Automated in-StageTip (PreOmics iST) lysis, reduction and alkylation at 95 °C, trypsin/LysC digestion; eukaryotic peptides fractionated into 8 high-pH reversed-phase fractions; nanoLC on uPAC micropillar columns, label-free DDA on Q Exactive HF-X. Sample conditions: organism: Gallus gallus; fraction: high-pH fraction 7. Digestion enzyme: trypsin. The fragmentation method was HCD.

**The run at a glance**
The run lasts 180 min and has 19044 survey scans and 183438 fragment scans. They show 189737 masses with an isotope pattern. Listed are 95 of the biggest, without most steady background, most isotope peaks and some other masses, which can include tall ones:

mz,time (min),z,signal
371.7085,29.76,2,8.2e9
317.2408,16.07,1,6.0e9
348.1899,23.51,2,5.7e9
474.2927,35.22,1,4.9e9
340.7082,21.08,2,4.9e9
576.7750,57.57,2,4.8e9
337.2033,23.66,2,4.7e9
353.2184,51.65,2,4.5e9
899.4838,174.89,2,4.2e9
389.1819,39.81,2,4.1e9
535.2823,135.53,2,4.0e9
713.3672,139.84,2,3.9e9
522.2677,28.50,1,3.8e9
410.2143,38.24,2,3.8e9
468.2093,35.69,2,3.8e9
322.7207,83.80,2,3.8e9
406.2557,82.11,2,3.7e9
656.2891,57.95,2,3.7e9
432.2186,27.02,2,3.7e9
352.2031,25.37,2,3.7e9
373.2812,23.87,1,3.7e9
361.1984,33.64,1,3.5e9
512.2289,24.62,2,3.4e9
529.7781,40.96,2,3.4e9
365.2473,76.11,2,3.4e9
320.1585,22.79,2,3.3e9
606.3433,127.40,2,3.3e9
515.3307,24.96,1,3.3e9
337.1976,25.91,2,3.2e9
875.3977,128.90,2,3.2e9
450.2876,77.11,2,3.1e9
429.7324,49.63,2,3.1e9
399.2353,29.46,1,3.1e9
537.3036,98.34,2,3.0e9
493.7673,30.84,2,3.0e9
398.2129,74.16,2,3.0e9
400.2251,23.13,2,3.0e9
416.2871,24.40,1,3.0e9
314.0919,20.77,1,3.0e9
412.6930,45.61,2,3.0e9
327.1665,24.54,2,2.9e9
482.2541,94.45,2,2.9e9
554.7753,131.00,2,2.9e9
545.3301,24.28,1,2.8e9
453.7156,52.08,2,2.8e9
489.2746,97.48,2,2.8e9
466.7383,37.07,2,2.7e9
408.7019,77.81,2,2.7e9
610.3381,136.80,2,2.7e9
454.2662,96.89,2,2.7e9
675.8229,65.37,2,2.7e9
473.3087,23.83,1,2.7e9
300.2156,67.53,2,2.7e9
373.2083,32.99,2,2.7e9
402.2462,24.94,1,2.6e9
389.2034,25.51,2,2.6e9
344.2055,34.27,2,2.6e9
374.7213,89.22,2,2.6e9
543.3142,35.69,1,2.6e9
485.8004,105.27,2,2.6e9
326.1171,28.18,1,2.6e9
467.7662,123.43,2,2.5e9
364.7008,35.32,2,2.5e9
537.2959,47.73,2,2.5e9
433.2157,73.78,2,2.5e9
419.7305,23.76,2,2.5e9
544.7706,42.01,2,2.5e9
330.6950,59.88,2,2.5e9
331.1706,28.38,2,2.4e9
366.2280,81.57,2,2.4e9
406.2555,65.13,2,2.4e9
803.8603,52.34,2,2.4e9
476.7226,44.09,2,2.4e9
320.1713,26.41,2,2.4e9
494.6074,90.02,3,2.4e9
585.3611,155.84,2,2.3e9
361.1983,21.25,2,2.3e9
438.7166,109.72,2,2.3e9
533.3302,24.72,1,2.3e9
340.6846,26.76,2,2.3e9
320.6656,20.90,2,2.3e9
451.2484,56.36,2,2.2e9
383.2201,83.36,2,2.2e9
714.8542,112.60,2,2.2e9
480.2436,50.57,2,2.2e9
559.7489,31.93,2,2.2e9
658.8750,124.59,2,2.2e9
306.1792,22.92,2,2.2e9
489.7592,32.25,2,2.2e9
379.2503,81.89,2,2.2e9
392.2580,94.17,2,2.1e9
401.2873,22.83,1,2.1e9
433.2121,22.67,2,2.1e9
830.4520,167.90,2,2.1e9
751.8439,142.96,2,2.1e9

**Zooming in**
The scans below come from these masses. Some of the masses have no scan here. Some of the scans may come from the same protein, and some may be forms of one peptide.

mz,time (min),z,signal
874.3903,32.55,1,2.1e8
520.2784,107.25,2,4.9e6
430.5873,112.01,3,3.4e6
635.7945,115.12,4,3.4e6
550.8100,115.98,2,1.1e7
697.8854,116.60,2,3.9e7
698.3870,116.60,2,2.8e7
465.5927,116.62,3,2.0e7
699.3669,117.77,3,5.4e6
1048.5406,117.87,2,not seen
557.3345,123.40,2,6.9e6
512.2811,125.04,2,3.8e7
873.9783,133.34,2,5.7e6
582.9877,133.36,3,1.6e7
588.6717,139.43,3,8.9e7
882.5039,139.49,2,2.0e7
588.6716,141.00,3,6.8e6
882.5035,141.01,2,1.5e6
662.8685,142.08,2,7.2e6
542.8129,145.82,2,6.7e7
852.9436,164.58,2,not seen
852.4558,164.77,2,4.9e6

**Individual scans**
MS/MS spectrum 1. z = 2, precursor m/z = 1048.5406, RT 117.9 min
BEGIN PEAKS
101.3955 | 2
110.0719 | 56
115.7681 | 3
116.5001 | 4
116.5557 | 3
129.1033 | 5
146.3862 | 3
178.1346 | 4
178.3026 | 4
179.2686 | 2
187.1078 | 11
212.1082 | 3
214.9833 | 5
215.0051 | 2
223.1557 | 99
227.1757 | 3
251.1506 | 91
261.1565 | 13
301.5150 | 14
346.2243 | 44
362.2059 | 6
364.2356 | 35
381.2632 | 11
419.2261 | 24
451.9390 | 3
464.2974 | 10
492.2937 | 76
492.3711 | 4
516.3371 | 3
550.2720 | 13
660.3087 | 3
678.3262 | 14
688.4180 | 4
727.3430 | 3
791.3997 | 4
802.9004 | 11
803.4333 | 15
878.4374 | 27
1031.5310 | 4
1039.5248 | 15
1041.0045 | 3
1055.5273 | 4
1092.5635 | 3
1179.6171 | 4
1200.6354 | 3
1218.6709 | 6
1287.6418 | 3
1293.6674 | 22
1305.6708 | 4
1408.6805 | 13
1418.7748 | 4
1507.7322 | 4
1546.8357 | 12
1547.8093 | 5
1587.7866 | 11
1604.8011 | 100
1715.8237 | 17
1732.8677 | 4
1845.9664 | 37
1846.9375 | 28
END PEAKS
Call: HILQPVDNSTISLQMGTNK (99%)
Protein: Calponin (CNN3, A0A1L1RWF6)
What each peak is: 110.0719 immonium H; 129.1033 y1-H2O; 223.1557 a2; 227.1757 internal-IL; 251.1506 b2; 261.1565 y2; 346.2243 b3-H2O; 362.2059 y3; 364.2356 b3; 419.2261 y4; 464.2974 a4; 492.2937 b4; 550.2720 y5; 660.3087 y6-H2O; 678.3262 y6; 688.4180 b6; 791.3997 y7; 802.9004 y15++; 803.4333 b7; 878.4374 y8; 1039.5248 p-H2O++; 1092.5635 y10; 1179.6171 y11; 1200.6354 b11-H2O; 1218.6709 b11; 1293.6674 y12; 1305.6708 b12; 1408.6805 y13; 1418.7748 b13; 1507.7322 y14; 1546.8357 b14; 1587.7866 y15-NH3; 1604.8011 y15; 1715.8237 y16-NH3; 1732.8677 y16; 1845.9664 y17

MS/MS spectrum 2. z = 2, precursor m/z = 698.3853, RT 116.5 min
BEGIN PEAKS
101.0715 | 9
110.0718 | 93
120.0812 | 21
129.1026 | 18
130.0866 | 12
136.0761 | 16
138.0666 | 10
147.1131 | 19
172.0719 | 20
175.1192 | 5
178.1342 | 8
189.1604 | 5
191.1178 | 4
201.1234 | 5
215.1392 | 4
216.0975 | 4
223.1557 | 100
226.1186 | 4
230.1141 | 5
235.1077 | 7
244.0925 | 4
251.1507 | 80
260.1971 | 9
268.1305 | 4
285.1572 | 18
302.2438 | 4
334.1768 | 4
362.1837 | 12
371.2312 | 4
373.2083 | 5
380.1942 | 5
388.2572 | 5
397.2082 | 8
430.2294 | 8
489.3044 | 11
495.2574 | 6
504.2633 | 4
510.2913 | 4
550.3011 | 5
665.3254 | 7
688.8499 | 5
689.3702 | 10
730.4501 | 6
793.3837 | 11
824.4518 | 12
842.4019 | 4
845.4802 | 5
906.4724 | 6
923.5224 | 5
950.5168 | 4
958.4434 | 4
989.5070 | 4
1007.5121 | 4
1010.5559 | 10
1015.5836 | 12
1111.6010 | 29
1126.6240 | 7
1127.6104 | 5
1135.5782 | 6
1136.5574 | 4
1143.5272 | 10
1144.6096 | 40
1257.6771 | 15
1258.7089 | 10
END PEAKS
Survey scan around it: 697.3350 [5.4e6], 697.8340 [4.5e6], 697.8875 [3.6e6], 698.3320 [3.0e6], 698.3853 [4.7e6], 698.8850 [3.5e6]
Call: HIEGLDQLTQLK at M+1 (99%)
Protein: Protein phosphatase 1 regulatory subunit 7 (PPP1R7, A0A8V0ZUQ4)
What each peak is: 101.0715 immonium Q; 110.0718 immonium H; 129.1026 y1-H2O; 130.0866 y1-NH3; 147.1131 y1; 215.1392 internal-LT; 216.0975 internal-DQ-CO; 223.1557 a2; 230.1141 internal-TQ; 244.0925 internal-DQ; 251.1507 b2; 260.1971 y2; 362.1837 b3-H2O; 371.2312 y3-NH3; 380.1942 b3; 388.2572 y3; 489.3044 y4; 495.2574 b9-H2O++; 504.2633 b9++; 550.3011 b5; 665.3254 b6; 689.3702 p-NH3++; 730.4501 y6; 793.3837 b7; 845.4802 y7; 906.4724 b8; 989.5070 b9-H2O; 1007.5121 b9; 1015.5836 y9; 1126.6240 y10-H2O; 1127.6104 y10-NH3; 1135.5782 b10

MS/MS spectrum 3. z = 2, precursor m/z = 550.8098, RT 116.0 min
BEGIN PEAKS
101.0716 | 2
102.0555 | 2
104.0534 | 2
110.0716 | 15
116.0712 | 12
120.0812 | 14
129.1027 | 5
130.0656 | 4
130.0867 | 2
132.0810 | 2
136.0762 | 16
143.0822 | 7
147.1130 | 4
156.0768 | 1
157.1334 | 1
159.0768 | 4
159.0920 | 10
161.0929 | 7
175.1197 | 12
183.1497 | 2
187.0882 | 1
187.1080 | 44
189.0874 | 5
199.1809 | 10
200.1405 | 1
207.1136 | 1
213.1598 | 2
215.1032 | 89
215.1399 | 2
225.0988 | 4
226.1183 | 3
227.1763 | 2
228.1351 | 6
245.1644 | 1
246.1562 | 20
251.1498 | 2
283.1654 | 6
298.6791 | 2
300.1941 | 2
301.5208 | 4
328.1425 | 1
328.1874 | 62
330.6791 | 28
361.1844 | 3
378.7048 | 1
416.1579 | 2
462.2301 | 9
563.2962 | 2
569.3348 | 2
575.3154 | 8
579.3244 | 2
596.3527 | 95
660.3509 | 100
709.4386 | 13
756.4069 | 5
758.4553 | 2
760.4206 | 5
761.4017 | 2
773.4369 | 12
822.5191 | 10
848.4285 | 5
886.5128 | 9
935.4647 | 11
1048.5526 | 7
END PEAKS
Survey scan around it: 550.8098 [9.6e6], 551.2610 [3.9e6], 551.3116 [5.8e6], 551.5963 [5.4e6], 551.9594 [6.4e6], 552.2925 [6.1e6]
Call: DVLIPQIM[Oxidation]R (98%)
Protein: COX assembly mitochondrial protein (CMC1, A0A8V0XAT9)
What each peak is: 101.0716 immonium Q; 104.0534 immonium M; 175.1197 y1; 187.1080 a2; 199.1809 internal-LI-CO; 213.1598 internal-VL; 215.1032 b2; 226.1183 internal-PQ; 227.1763 internal-LI; 298.6791 y5-CH4SO++; 300.1941 a3; 328.1874 b3; 330.6791 y5++; 378.7048 y6-NH3++; 563.2962 y4; 596.3527 y5-CH4SO; 660.3509 y5; 709.4386 y6-CH4SO; 756.4069 y6-NH3; 773.4369 y6; 822.5191 y7-CH4SO; 886.5128 y7

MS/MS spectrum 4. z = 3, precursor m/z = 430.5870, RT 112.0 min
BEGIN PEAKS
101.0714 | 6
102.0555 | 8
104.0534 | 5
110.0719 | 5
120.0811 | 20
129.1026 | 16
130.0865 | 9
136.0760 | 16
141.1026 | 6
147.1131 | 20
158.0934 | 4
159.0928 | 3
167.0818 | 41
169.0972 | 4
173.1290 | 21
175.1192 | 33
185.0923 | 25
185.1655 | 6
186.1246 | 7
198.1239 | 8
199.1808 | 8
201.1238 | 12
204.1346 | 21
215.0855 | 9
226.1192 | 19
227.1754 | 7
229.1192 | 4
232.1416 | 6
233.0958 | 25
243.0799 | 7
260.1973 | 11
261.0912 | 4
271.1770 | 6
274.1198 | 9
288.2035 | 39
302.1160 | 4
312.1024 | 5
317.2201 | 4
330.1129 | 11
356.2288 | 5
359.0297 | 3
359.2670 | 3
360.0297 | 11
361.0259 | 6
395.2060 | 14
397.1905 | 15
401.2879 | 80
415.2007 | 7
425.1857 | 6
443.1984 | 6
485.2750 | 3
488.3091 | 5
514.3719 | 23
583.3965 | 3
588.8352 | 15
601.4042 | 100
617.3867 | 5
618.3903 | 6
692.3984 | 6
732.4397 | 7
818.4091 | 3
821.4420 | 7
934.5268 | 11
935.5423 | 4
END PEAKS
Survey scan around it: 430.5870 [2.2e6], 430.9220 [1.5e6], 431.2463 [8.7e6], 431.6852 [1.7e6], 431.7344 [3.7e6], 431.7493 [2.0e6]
Call: IGK[Carbamidomethyl]IEGFEVLK (40%)
Protein: Protein phosphatase 1 regulatory subunit 7 (PPP1R7, A0A8V0ZUQ4), if the peptide is right
What each peak is: 102.0555 immonium E; 120.0811 immonium F; 129.1026 y1-H2O; 130.0865 y1-NH3; 147.1131 y1; 260.1973 y2; 356.2288 b3; 359.2670 y3; 488.3091 y4; 588.8352 y10++; 692.3984 y6; 821.4420 y7; 934.5268 y8

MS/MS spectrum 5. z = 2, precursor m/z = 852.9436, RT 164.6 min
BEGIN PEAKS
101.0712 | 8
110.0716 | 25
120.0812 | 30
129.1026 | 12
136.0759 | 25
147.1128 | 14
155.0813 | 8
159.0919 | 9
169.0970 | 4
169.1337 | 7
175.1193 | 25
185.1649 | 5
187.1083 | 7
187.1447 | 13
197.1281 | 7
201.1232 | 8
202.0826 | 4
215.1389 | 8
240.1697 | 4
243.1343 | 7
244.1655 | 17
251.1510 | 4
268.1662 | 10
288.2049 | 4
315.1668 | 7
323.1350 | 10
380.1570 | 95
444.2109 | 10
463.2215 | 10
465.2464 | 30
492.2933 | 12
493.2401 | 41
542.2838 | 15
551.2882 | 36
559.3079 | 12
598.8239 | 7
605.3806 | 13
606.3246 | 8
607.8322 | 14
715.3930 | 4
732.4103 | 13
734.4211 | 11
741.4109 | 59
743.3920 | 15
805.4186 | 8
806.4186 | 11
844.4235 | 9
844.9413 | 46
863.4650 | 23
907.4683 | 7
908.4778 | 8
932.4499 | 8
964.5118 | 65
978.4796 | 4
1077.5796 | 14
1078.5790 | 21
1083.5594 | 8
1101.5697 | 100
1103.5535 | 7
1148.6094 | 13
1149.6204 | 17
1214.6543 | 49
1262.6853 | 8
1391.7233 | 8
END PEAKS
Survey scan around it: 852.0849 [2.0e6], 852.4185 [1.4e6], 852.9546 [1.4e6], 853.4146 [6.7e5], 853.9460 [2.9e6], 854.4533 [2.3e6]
Call: NSIEIAGLTPSFEGIR at M+1 (20%) / KGEERGM[Oxidation]AVVVAEGTR (5%)
Protein: protein-tyrosine-phosphatase (PTPN21, A0A1D5P6Q1), if the peptide is right
What each peak is (first sequence): 120.0812 immonium F; 175.1193 y1; 202.0826 b2; 288.2049 y2; 315.1668 b3; 444.2109 b4; 743.3920 y14-NH3++; 805.4186 y7; 806.4186 y7 13C; 1083.5594 b11

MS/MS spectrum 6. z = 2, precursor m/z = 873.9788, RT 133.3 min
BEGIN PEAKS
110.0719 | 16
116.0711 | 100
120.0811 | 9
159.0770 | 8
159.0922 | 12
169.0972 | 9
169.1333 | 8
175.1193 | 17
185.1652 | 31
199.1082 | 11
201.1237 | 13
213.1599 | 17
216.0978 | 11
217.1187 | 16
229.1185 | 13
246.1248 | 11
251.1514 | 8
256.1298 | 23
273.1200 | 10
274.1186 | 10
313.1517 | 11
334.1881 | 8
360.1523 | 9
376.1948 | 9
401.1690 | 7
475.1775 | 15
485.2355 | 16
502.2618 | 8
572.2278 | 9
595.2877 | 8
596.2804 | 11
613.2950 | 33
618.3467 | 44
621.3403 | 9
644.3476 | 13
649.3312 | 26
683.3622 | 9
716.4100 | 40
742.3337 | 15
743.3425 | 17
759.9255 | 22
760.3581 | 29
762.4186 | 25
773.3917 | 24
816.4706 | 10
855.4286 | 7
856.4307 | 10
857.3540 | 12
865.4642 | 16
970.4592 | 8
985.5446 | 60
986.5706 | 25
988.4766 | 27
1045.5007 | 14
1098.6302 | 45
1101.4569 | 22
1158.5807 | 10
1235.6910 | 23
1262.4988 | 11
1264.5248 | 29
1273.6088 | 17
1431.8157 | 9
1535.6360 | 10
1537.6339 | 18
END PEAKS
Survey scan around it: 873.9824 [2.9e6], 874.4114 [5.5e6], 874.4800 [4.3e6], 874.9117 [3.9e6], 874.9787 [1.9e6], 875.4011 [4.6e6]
Call: DISPVHLLVENQVQR (99%)
Protein: protein-tyrosine-phosphatase (PTPN21, A0A1D5P6Q1)
What each peak is: 110.0719 immonium H; 175.1193 y1; 201.1237 a2; 229.1185 b2; 334.1881 internal-PVH; 618.3467 y10++; 621.3403 a6; 644.3476 y5; 649.3312 b6; 716.4100 y12++; 759.9255 y13++; 762.4186 b7; 773.3917 y6; 816.4706 y14++; 855.4286 y7-NH3; 865.4642 p-NH3++; 985.5446 y8; 1098.6302 y9; 1235.6910 y10; 1431.8157 y12

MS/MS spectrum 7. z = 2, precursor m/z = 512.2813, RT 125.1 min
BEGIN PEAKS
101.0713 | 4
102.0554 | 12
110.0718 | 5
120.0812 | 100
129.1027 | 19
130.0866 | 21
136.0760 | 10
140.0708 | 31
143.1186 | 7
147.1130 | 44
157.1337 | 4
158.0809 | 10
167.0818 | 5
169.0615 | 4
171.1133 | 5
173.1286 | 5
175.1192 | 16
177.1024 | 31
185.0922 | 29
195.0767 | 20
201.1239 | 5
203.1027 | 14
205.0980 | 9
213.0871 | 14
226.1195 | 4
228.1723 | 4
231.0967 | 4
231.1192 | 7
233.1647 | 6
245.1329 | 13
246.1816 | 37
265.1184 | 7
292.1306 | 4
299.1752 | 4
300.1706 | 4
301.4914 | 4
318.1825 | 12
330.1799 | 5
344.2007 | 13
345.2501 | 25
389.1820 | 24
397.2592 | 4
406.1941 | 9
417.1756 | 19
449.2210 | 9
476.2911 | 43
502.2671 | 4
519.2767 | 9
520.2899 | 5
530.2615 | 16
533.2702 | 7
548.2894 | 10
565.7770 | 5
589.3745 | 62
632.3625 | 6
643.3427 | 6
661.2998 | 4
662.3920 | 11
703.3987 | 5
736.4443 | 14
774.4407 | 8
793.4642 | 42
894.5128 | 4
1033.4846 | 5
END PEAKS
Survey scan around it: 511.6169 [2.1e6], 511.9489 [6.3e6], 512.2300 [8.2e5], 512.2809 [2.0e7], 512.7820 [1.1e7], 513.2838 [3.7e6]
Call: ETGFLMVVK (99%)
Protein: COX assembly mitochondrial protein (CMC1, A0A8V0XAT9)
What each peak is: 102.0554 a1; 120.0812 immonium F; 129.1027 y1-H2O; 130.0866 y1-NH3; 147.1130 y1; 177.1024 internal-GF-CO; 203.1027 a2; 205.0980 internal-GF; 213.0871 b2-H2O; 228.1723 y2-H2O; 231.0967 b2; 245.1329 internal-LM; 246.1816 y2; 318.1825 internal-GFL; 344.2007 internal-LMV; 345.2501 y3; 417.1756 b4-H2O; 449.2210 internal-GFLM; 476.2911 y4; 530.2615 b5-H2O; 589.3745 y5; 661.2998 b6-H2O; 736.4443 y6; 793.4642 y7; 894.5128 y8

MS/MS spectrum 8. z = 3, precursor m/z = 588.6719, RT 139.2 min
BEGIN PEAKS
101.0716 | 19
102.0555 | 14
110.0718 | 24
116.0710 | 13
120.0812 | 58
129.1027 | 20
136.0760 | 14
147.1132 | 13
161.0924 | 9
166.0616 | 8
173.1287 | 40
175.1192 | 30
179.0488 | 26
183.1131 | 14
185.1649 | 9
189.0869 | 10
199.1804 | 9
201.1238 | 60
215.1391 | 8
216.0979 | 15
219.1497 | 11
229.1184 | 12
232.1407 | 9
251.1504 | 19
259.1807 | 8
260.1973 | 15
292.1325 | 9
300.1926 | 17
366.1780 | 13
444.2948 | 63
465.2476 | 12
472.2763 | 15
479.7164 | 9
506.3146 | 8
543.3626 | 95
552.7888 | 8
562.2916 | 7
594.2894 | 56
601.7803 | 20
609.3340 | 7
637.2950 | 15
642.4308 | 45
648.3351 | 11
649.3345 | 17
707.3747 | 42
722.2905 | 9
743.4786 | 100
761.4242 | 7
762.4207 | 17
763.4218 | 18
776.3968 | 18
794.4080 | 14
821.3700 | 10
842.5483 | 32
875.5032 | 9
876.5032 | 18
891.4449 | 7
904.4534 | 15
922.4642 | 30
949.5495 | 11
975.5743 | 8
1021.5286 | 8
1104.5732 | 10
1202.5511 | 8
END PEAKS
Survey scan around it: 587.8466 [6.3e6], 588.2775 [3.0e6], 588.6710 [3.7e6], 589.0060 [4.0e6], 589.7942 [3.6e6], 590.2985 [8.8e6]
Call: IHDVEISQVTVVGIVR (99%)
Protein: Replication factor A protein 2 (RCJMB04_6d17, Q5ZLH1)
What each peak is: 101.0716 immonium Q; 102.0555 immonium E; 110.0718 immonium H; 173.1287 internal-IS-CO; 175.1192 y1; 183.1131 internal-IS-H2O; 201.1238 internal-IS; 216.0979 internal-SQ; 229.1184 internal-VE; 251.1504 b2; 300.1926 internal-VTV; 366.1780 b3; 444.2948 y4; 465.2476 b4; 543.3626 y5; 552.7888 b10-H2O++; 594.2894 b5; 642.4308 y6; 707.3747 b6; 743.4786 y7; 776.3968 b7-H2O; 794.4080 b7; 842.5483 y8; 904.4534 b8-H2O; 922.4642 b8; 1021.5286 b9; 1104.5732 b10-H2O

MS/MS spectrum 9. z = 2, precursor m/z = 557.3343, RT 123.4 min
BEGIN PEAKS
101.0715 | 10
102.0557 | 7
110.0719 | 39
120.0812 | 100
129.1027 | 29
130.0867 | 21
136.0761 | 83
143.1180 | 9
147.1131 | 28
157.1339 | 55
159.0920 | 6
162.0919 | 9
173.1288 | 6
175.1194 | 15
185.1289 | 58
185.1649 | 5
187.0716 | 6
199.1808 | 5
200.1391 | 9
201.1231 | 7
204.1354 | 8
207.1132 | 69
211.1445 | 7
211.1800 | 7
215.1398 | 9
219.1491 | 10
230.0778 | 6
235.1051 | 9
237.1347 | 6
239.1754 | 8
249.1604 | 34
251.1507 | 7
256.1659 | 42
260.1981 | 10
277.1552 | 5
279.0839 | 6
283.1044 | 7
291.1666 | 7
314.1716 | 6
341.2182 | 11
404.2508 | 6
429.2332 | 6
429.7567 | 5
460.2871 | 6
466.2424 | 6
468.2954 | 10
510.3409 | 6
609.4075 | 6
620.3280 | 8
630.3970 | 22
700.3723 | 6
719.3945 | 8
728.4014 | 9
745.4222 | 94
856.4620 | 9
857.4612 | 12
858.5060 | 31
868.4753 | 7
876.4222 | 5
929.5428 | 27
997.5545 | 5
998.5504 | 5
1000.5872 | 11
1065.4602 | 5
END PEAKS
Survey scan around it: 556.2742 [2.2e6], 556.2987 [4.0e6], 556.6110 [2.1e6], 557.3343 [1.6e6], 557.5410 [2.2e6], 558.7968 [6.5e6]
Call: LAALN[Deamidated]GLTLAR (99%)
Protein: protein-tyrosine-phosphatase (PTPN21, A0A1D5P6Q1)
What each peak is: 157.1339 a2; 175.1194 y1; 185.1289 b2; 256.1659 b3; 429.7567 y8++; 460.2871 y4; 630.3970 y6; 728.4014 y7-NH3; 745.4222 y7; 858.5060 y8; 929.5428 y9; 1000.5872 y10

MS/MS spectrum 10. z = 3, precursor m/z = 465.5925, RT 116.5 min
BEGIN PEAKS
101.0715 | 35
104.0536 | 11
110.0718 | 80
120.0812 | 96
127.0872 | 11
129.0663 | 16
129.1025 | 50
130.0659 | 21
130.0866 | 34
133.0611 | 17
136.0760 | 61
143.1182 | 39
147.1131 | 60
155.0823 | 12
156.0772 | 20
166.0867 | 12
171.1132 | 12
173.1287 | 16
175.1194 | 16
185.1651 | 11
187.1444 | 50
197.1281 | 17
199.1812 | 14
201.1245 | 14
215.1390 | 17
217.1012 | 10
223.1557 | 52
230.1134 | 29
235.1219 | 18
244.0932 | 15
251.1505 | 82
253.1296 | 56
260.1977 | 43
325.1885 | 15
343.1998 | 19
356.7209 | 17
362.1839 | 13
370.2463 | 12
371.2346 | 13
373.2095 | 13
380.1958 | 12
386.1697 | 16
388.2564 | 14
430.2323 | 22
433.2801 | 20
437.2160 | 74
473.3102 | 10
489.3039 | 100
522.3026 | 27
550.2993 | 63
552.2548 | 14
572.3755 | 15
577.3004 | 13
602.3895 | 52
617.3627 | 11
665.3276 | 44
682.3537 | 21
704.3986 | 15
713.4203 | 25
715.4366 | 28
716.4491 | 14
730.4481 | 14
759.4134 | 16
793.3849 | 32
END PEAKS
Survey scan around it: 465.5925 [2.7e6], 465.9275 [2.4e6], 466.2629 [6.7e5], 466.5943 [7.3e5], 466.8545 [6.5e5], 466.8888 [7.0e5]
Call: HIEGLDQLTQLK (99%)
Protein: Protein phosphatase 1 regulatory subunit 7 (PPP1R7, A0A8V0ZUQ4)
What each peak is: 101.0715 immonium Q; 110.0718 immonium H; 129.1025 y1-H2O; 130.0866 y1-NH3; 143.1182 internal-GL-CO; 147.1131 y1; 171.1132 internal-GL; 187.1444 internal-LT-CO; 197.1281 internal-LT-H2O; 215.1390 internal-LT; 223.1557 a2; 230.1134 internal-TQ; 244.0932 internal-DQ; 251.1505 b2; 260.1977 y2; 325.1885 internal-QLT-H2O; 343.1998 internal-QLT; 356.7209 y6-H2O++; 362.1839 b3-H2O; 370.2463 y3-H2O; 380.1958 b3; 388.2564 y3; 437.2160 b4; 489.3039 y4; 522.3026 a5; 550.2993 b5; 602.3895 y5; 665.3276 b6; 713.4203 y6-NH3; 730.4481 y6; 793.3849 b7

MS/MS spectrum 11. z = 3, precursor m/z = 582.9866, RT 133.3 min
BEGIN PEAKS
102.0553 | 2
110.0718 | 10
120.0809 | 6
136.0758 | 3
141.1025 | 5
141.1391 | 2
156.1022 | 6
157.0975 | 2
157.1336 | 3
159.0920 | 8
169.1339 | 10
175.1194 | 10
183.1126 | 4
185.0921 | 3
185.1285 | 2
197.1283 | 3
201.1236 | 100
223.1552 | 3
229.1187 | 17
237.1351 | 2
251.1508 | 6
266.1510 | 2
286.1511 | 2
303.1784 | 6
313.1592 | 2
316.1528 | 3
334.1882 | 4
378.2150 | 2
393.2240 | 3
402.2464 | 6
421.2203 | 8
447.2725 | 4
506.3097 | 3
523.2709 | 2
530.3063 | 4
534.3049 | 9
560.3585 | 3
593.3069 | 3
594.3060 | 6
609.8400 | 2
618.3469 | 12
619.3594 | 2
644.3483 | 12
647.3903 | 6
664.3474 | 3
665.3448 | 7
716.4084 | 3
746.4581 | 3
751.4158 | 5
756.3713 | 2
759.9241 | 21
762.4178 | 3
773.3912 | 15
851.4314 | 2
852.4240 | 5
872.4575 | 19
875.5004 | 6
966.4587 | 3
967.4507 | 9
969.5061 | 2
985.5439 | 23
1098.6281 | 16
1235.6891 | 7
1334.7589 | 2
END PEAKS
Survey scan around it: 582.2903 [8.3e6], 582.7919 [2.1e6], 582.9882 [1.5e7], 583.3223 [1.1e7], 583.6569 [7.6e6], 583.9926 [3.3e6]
Same neutral mass as scan 6, in a different charge state and at about the same time. Shared peaks include that scan's y5, y6, y8, y9, y10, y10++, y12++ and y13++.
Call: DISPVHLLVENQVQR (99%)
Protein: protein-tyrosine-phosphatase (PTPN21, A0A1D5P6Q1)
What each peak is: 102.0553 immonium E; 110.0718 immonium H; 157.0975 internal-SP-CO; 169.1339 internal-PV-CO; 175.1194 y1; 185.0921 internal-SP; 197.1283 internal-PV; 201.1236 a2; 223.1552 internal-HL-CO; 229.1187 b2; 237.1351 internal-VH; 251.1508 internal-HL; 286.1511 y2-NH3; 303.1784 y2; 316.1528 b3; 334.1882 internal-PVH; 402.2464 y3; 421.2203 internal-SPVH; 447.2725 internal-PVHL; 530.3063 y4; 560.3585 internal-PVHLL; 609.8400 y10-NH3++; 618.3469 y10++; 644.3483 y5; 716.4084 y12++; 751.4158 y13-NH3++; 756.3713 y6-NH3; 759.9241 y13++; 762.4178 b7; 773.3912 y6; 872.4575 y7; 875.5004 b8; 985.5439 y8; 1098.6281 y9; 1235.6891 y10; 1334.7589 y11

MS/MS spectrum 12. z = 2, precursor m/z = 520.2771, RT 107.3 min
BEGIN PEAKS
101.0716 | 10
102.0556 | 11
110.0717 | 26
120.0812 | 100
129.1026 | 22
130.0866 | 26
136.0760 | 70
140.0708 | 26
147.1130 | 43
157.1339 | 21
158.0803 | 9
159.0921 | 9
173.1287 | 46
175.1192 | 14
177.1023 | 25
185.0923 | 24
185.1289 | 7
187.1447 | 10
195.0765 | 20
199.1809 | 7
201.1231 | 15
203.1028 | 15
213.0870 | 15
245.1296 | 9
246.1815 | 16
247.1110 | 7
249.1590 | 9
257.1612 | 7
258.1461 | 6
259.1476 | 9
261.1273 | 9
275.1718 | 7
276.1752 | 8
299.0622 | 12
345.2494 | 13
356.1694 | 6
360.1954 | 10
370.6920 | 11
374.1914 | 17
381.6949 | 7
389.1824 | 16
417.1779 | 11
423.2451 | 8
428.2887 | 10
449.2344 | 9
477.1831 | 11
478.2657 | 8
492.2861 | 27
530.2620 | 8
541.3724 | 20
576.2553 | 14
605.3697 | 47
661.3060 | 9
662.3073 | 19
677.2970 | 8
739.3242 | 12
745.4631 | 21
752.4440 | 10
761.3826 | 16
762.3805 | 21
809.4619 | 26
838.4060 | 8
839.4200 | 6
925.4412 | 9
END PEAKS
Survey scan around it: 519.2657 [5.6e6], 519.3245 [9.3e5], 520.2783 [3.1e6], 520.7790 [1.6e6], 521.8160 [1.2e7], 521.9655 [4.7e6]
Relative to scan 7, the neutral mass is about 15.99 Da heavier. The peaks in common include scan 7's y1, y2 and y3. Shifted by that mass: scan 7's y4 to 492.2861, y5 to 605.3697, y6 to 752.4440, y7 to 809.4619.
Call: ETGFLM[Oxidation]VVK (99%)
Protein: COX assembly mitochondrial protein (CMC1, A0A8V0XAT9)
What each peak is: 102.0556 a1; 120.0812 immonium F; 129.1026 y1-H2O; 130.0866 y1-NH3; 147.1130 y1; 203.1028 a2; 213.0870 b2-H2O; 246.1815 y2; 345.2494 y3; 360.1954 internal-LM[Oxidation]V; 417.1779 b4-H2O; 428.2887 y4-CH4SO; 492.2861 y4; 530.2620 b5-H2O; 541.3724 y5-CH4SO; 605.3697 y5; 677.2970 b6-H2O; 745.4631 y7-CH4SO; 752.4440 y6; 809.4619 y7

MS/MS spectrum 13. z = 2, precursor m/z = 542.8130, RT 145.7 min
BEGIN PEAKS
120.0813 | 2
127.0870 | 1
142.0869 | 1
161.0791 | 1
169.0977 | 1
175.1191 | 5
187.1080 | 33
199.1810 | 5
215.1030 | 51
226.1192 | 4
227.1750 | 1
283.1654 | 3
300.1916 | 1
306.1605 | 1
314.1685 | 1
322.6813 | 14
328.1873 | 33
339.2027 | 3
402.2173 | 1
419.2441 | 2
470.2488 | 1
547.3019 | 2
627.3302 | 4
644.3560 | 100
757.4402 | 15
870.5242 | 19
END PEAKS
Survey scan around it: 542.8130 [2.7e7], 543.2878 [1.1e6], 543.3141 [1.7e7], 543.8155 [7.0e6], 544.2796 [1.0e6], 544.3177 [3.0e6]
Relative to scan 3, the neutral mass is about 15.99 Da lighter. Shared peaks include that scan's b2, b3 and y1. Shifted by that mass, divided by the ion's charge: scan 3's y4 to 547.3019, y5 to 644.3560, y5++ to 322.6813, y6 to 757.4402, y7 to 870.5242.
Call: DVLIPQIMR (99%)
Protein: COX assembly mitochondrial protein (CMC1, A0A8V0XAT9)
What each peak is: 175.1191 y1; 187.1080 a2; 199.1810 internal-LI-CO; 215.1030 b2; 226.1192 internal-PQ; 227.1750 internal-LI; 300.1916 a3; 306.1605 y2; 314.1685 y5-NH3++; 322.6813 y5++; 328.1873 b3; 339.2027 internal-IPQ; 402.2173 y3-NH3; 419.2441 y3; 547.3019 y4; 627.3302 y5-NH3; 644.3560 y5; 757.4402 y6; 870.5242 y7

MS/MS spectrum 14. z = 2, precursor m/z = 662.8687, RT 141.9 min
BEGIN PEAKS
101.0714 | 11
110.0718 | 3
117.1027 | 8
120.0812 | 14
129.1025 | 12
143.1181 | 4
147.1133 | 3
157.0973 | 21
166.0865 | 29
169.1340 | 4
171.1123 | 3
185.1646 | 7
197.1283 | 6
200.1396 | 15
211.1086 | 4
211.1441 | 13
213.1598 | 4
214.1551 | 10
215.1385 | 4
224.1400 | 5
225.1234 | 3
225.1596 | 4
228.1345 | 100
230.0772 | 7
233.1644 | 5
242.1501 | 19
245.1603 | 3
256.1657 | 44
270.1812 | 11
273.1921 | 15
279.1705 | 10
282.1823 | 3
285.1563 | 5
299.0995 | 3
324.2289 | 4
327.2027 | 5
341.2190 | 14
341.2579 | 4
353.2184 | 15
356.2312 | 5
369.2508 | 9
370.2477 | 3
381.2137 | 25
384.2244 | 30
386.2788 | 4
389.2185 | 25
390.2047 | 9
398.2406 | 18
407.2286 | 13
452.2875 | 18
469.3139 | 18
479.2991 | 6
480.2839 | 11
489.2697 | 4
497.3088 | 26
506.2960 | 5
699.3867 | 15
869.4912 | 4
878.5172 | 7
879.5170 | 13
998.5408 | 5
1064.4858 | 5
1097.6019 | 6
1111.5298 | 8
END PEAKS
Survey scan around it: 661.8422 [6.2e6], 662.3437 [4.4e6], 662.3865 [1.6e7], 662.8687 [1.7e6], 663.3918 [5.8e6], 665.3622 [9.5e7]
Call: NIVEGLPPLGGMK (90%)
Protein: protein-tyrosine-phosphatase (PTPN21, A0A1D5P6Q1)
What each peak is: 129.1025 y1-H2O; 147.1133 y1; 200.1396 a2; 211.1086 b2-NH3; 228.1345 b2; 327.2027 b3; 699.3867 y7; 869.4912 y9; 998.5408 y10; 1097.6019 y11

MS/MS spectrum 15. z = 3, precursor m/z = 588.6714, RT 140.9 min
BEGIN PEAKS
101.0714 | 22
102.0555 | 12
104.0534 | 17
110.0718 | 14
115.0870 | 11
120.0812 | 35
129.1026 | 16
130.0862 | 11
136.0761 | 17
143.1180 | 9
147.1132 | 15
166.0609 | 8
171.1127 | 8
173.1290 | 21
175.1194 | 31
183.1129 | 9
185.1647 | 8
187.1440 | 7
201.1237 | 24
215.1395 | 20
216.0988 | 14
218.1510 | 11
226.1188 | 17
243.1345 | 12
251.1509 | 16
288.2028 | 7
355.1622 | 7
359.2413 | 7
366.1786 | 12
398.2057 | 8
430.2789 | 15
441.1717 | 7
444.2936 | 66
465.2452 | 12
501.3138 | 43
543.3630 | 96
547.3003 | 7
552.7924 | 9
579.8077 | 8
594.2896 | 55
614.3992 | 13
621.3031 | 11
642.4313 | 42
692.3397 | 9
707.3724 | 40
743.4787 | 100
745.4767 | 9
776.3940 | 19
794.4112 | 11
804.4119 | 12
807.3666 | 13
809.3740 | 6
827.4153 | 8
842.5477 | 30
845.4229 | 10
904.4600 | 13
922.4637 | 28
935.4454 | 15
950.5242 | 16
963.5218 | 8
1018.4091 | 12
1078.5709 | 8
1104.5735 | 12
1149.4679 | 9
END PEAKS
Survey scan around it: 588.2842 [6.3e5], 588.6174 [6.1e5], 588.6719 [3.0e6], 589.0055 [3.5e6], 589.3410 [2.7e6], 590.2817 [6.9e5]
Same precursor as scan 8, but 2 min later. The peaks in common include that scan's b7, b8, y1, y4, y5, y6, y7 and y8.
Call: IHDVEISQVTVVGIVR (99%)
Protein: Replication factor A protein 2 (RCJMB04_6d17, Q5ZLH1)
What each peak is: 101.0714 immonium Q; 102.0555 immonium E; 110.0718 immonium H; 143.1180 internal-GI-CO; 171.1127 internal-GI; 173.1290 internal-IS-CO; 175.1194 y1; 183.1129 internal-IS-H2O; 201.1237 internal-IS; 215.1395 internal-EI-CO; 216.0988 internal-SQ; 243.1345 internal-EI; 251.1509 b2; 366.1786 b3; 444.2936 y4; 465.2452 b4; 543.3630 y5; 552.7924 b10-H2O++; 594.2896 b5; 642.4313 y6; 707.3724 b6; 743.4787 y7; 776.3940 b7-H2O; 794.4112 b7; 842.5477 y8; 904.4600 b8-H2O; 922.4637 b8; 1104.5735 b10-H2O

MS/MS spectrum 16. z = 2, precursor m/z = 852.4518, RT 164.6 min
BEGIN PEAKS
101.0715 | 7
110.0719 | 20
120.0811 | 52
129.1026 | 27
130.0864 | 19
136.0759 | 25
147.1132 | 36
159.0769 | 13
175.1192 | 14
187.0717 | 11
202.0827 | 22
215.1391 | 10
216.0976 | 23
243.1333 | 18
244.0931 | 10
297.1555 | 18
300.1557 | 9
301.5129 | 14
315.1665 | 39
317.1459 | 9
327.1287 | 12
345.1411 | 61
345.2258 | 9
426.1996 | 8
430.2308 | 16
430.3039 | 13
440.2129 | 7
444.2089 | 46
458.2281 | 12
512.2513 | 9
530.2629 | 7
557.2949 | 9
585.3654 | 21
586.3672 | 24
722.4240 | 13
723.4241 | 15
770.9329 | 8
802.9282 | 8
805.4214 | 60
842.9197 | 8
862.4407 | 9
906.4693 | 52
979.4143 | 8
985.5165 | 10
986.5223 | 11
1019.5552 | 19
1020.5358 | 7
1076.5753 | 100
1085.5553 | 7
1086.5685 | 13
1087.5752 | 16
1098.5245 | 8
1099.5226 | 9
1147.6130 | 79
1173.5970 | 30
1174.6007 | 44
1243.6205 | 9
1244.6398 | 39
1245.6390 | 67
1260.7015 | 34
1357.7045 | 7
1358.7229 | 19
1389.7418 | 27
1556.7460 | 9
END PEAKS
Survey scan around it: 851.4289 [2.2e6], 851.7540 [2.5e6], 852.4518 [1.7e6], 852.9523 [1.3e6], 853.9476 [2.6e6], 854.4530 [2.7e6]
Call: NSIEIAGLTPSFEGIR (99%)
Protein: protein-tyrosine-phosphatase (PTPN21, A0A1D5P6Q1)
What each peak is: 120.0811 immonium F; 159.0769 internal-EG-CO; 175.1192 y1; 187.0717 internal-EG; 202.0827 b2; 215.1391 internal-LT; 243.1333 internal-IE; 297.1555 b3-H2O; 300.1557 internal-EGI; 315.1665 b3; 345.2258 y3; 426.1996 b4-H2O; 444.2089 b4; 557.2949 b5; 805.4214 y7; 906.4693 y8; 1019.5552 y9; 1076.5753 y10; 1147.6130 y11; 1260.7015 y12; 1389.7418 y13

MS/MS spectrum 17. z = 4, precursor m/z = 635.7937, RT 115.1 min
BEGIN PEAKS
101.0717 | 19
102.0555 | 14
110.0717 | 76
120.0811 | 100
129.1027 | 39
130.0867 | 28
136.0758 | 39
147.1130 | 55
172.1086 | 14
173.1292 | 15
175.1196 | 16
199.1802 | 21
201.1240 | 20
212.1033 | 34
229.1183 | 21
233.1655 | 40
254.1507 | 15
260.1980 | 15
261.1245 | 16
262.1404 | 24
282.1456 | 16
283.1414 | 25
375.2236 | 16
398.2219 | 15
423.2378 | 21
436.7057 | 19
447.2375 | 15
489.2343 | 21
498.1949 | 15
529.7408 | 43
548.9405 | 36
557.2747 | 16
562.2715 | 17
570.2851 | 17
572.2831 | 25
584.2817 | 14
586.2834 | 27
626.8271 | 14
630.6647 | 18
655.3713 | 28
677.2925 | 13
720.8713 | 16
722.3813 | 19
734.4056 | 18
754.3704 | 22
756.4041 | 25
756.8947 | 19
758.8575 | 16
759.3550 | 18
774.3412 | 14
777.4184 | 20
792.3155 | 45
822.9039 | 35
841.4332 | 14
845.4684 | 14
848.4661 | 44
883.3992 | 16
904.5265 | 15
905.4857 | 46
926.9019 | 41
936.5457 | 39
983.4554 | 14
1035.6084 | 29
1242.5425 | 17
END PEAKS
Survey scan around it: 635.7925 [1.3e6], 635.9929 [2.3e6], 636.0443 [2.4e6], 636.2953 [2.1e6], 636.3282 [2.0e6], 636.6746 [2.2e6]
Call: QAVEFLSSEGHIYSTVDDDHYK (90%)
Protein: Replication factor A protein 2 (RCJMB04_6d17, Q5ZLH1)
What each peak is: 101.0717 a1; 102.0555 immonium E; 110.0717 immonium H; 120.0811 immonium F; 129.1027 y1-H2O; 130.0867 y1-NH3; 136.0758 immonium Y; 147.1130 y1; 172.1086 a2; 282.1456 b3-NH3; 447.2375 y3; 557.2747 b5-H2O; 562.2715 y4; 584.2817 b11-H2O++; 677.2925 y5; 792.3155 y6; 883.3992 y15++; 926.9019 y16++; 983.4554 y17++; 1242.5425 y10

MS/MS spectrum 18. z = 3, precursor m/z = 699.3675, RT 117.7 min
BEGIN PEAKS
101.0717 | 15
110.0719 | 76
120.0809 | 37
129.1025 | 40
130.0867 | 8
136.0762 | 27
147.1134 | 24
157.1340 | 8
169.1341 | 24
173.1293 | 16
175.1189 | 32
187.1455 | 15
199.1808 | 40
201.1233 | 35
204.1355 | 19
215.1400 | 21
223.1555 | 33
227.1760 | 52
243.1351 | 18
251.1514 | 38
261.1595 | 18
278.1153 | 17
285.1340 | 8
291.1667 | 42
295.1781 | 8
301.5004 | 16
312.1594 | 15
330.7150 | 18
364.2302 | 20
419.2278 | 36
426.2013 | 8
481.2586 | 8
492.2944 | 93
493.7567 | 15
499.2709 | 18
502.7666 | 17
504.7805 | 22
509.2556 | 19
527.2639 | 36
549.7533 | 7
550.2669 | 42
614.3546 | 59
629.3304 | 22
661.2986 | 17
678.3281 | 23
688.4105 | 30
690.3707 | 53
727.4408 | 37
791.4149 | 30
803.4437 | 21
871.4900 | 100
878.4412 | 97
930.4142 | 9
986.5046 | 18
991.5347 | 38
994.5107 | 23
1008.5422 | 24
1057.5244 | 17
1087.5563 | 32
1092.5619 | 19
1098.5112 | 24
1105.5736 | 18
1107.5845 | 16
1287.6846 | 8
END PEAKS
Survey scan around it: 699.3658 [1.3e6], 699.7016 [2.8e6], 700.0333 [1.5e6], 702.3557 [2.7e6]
The same neutral mass as scan 1, at another charge and at about the same time. Recurring here: that scan's b7, y2, y4, y5, y6, y7, y8 and y10.
Call: HILQPVDNSTISLQMGTNK (99%)
Protein: Calponin (CNN3, A0A1L1RWF6)
What each peak is: 101.0717 immonium Q; 110.0719 immonium H; 129.1025 y1-H2O; 130.0867 y1-NH3; 147.1134 y1; 173.1293 internal-IS-CO; 187.1455 internal-TI-CO; 199.1808 internal-IL-CO; 201.1233 internal-IS; 215.1400 internal-TI; 223.1555 a2; 227.1760 internal-IL; 251.1514 b2; 261.1595 y2; 295.1781 b5++; 312.1594 internal-PVD; 364.2302 b3; 419.2278 y4; 426.2013 internal-PVDN; 492.2944 b4; 493.7567 b9-H2O++; 502.7666 b9++; 550.2669 y5; 661.2986 y6-NH3; 678.3281 y6; 688.4105 b6; 791.4149 y7; 803.4437 b7; 878.4412 y8; 986.5046 b9-H2O; 991.5347 y9; 1087.5563 b10-H2O; 1092.5619 y10; 1105.5736 b10; 1287.6846 b12-H2O

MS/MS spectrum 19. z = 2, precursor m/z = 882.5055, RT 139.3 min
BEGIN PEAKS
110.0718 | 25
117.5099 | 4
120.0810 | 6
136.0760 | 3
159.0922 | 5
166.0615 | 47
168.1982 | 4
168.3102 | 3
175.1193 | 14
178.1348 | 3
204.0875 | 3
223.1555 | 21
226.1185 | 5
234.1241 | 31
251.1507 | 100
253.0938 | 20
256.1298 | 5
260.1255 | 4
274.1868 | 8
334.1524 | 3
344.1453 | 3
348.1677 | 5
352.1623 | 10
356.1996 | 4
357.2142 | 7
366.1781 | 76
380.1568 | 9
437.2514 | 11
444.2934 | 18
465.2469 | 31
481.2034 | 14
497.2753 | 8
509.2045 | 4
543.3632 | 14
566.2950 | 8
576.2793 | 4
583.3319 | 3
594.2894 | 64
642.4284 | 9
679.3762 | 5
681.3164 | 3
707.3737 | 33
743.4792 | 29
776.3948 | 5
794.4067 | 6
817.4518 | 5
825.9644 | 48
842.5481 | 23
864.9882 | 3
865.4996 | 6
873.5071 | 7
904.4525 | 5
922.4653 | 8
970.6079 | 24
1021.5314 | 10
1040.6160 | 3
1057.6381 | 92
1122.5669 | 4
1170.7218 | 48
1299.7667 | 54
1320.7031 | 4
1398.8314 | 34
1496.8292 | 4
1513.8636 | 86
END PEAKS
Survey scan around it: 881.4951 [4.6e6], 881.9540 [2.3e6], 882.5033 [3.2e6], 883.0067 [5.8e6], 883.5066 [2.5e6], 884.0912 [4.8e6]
The same neutral mass as scan 8, at another charge and at about the same time. The peaks in common include scan 8's b8, b9, y1, y4, y5, y6, y7 and y8.
Call: IHDVEISQVTVVGIVR (99%)
Protein: Replication factor A protein 2 (RCJMB04_6d17, Q5ZLH1)
What each peak is: 110.0718 immonium H; 175.1193 y1; 223.1555 a2; 251.1507 b2; 253.0938 internal-HD; 274.1868 y2; 344.1453 internal-DVE; 348.1677 b3-H2O; 352.1623 internal-HDV; 357.2142 internal-TVVG; 366.1781 b3; 437.2514 a4; 444.2934 y4; 465.2469 b4; 481.2034 internal-HDVE; 543.3632 y5; 566.2950 a5; 576.2793 b5-H2O; 594.2894 b5; 642.4284 y6; 679.3762 a6; 707.3737 b6; 743.4792 y7; 776.3948 b7-H2O; 794.4067 b7; 817.4518 y15-NH3++; 825.9644 y15++; 842.5481 y8; 873.5071 p-H2O++; 904.4525 b8-H2O; 922.4653 b8; 970.6079 y9; 1021.5314 b9; 1040.6160 y10-NH3; 1057.6381 y10; 1170.7218 y11; 1299.7667 y12; 1398.8314 y13; 1496.8292 y14-NH3; 1513.8636 y14

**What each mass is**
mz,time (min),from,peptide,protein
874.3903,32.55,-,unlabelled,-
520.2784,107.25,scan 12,ETGFLM[Oxidation]VVK,CMC1
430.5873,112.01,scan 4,IGK[Carbamidomethyl]IEGFEVLK (only a guess),"PPP1R7, if the peptide is right"
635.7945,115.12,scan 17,QAVEFLSSEGHIYSTVDDDHYK,Replication factor A protein 2 (Q5ZLH1)
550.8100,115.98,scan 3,DVLIPQIM[Oxidation]R,CMC1
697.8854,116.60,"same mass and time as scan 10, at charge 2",HIEGLDQLTQLK,PPP1R7
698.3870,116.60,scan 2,HIEGLDQLTQLK at M+1,PPP1R7
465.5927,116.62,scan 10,HIEGLDQLTQLK,PPP1R7
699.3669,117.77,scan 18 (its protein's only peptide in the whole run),HILQPVDNSTISLQMGTNK,CNN3 (rests on one peptide)
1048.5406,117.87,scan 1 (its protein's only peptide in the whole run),HILQPVDNSTISLQMGTNK,CNN3 (rests on one peptide)
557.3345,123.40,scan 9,LAALN[Deamidated]GLTLAR,PTPN21
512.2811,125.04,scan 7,ETGFLMVVK,CMC1
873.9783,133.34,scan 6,DISPVHLLVENQVQR,PTPN21
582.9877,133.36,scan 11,DISPVHLLVENQVQR,PTPN21
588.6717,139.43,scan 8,IHDVEISQVTVVGIVR,Replication factor A protein 2 (Q5ZLH1)
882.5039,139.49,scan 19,IHDVEISQVTVVGIVR,Replication factor A protein 2 (Q5ZLH1)
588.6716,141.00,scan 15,IHDVEISQVTVVGIVR,Replication factor A protein 2 (Q5ZLH1)
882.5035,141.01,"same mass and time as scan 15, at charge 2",IHDVEISQVTVVGIVR,Replication factor A protein 2 (Q5ZLH1)
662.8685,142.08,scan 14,NIVEGLPPLGGMK,PTPN21
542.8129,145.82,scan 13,DVLIPQIMR,CMC1
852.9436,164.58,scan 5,NSIEIAGLTPSFEGIR at M+1 (only a guess),"PTPN21, if the peptide is right"
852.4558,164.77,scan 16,NSIEIAGLTPSFEGIR,PTPN21

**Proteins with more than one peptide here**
- Scans 3, 7, 12 and 13: 2 peptides of COX assembly mitochondrial protein (CMC1, A0A8V0XAT9). These scans cover residues 35-43 and 63-71 of its 123 residues.
- Scans 6, 9, 11, 14 and 16: 4 peptides of protein-tyrosine-phosphatase (PTPN21, A0A1D5P6Q1). These scans cover residues 670-685, 817-831, 873-885 and 899-909 of its 1219 residues. Scan 5 may belong here too.
- Scans 8, 15, 17 and 19: 2 peptides of Replication factor A protein 2 (RCJMB04_6d17, Q5ZLH1). These scans cover residues 64-79 and 241-262 of its 267 residues.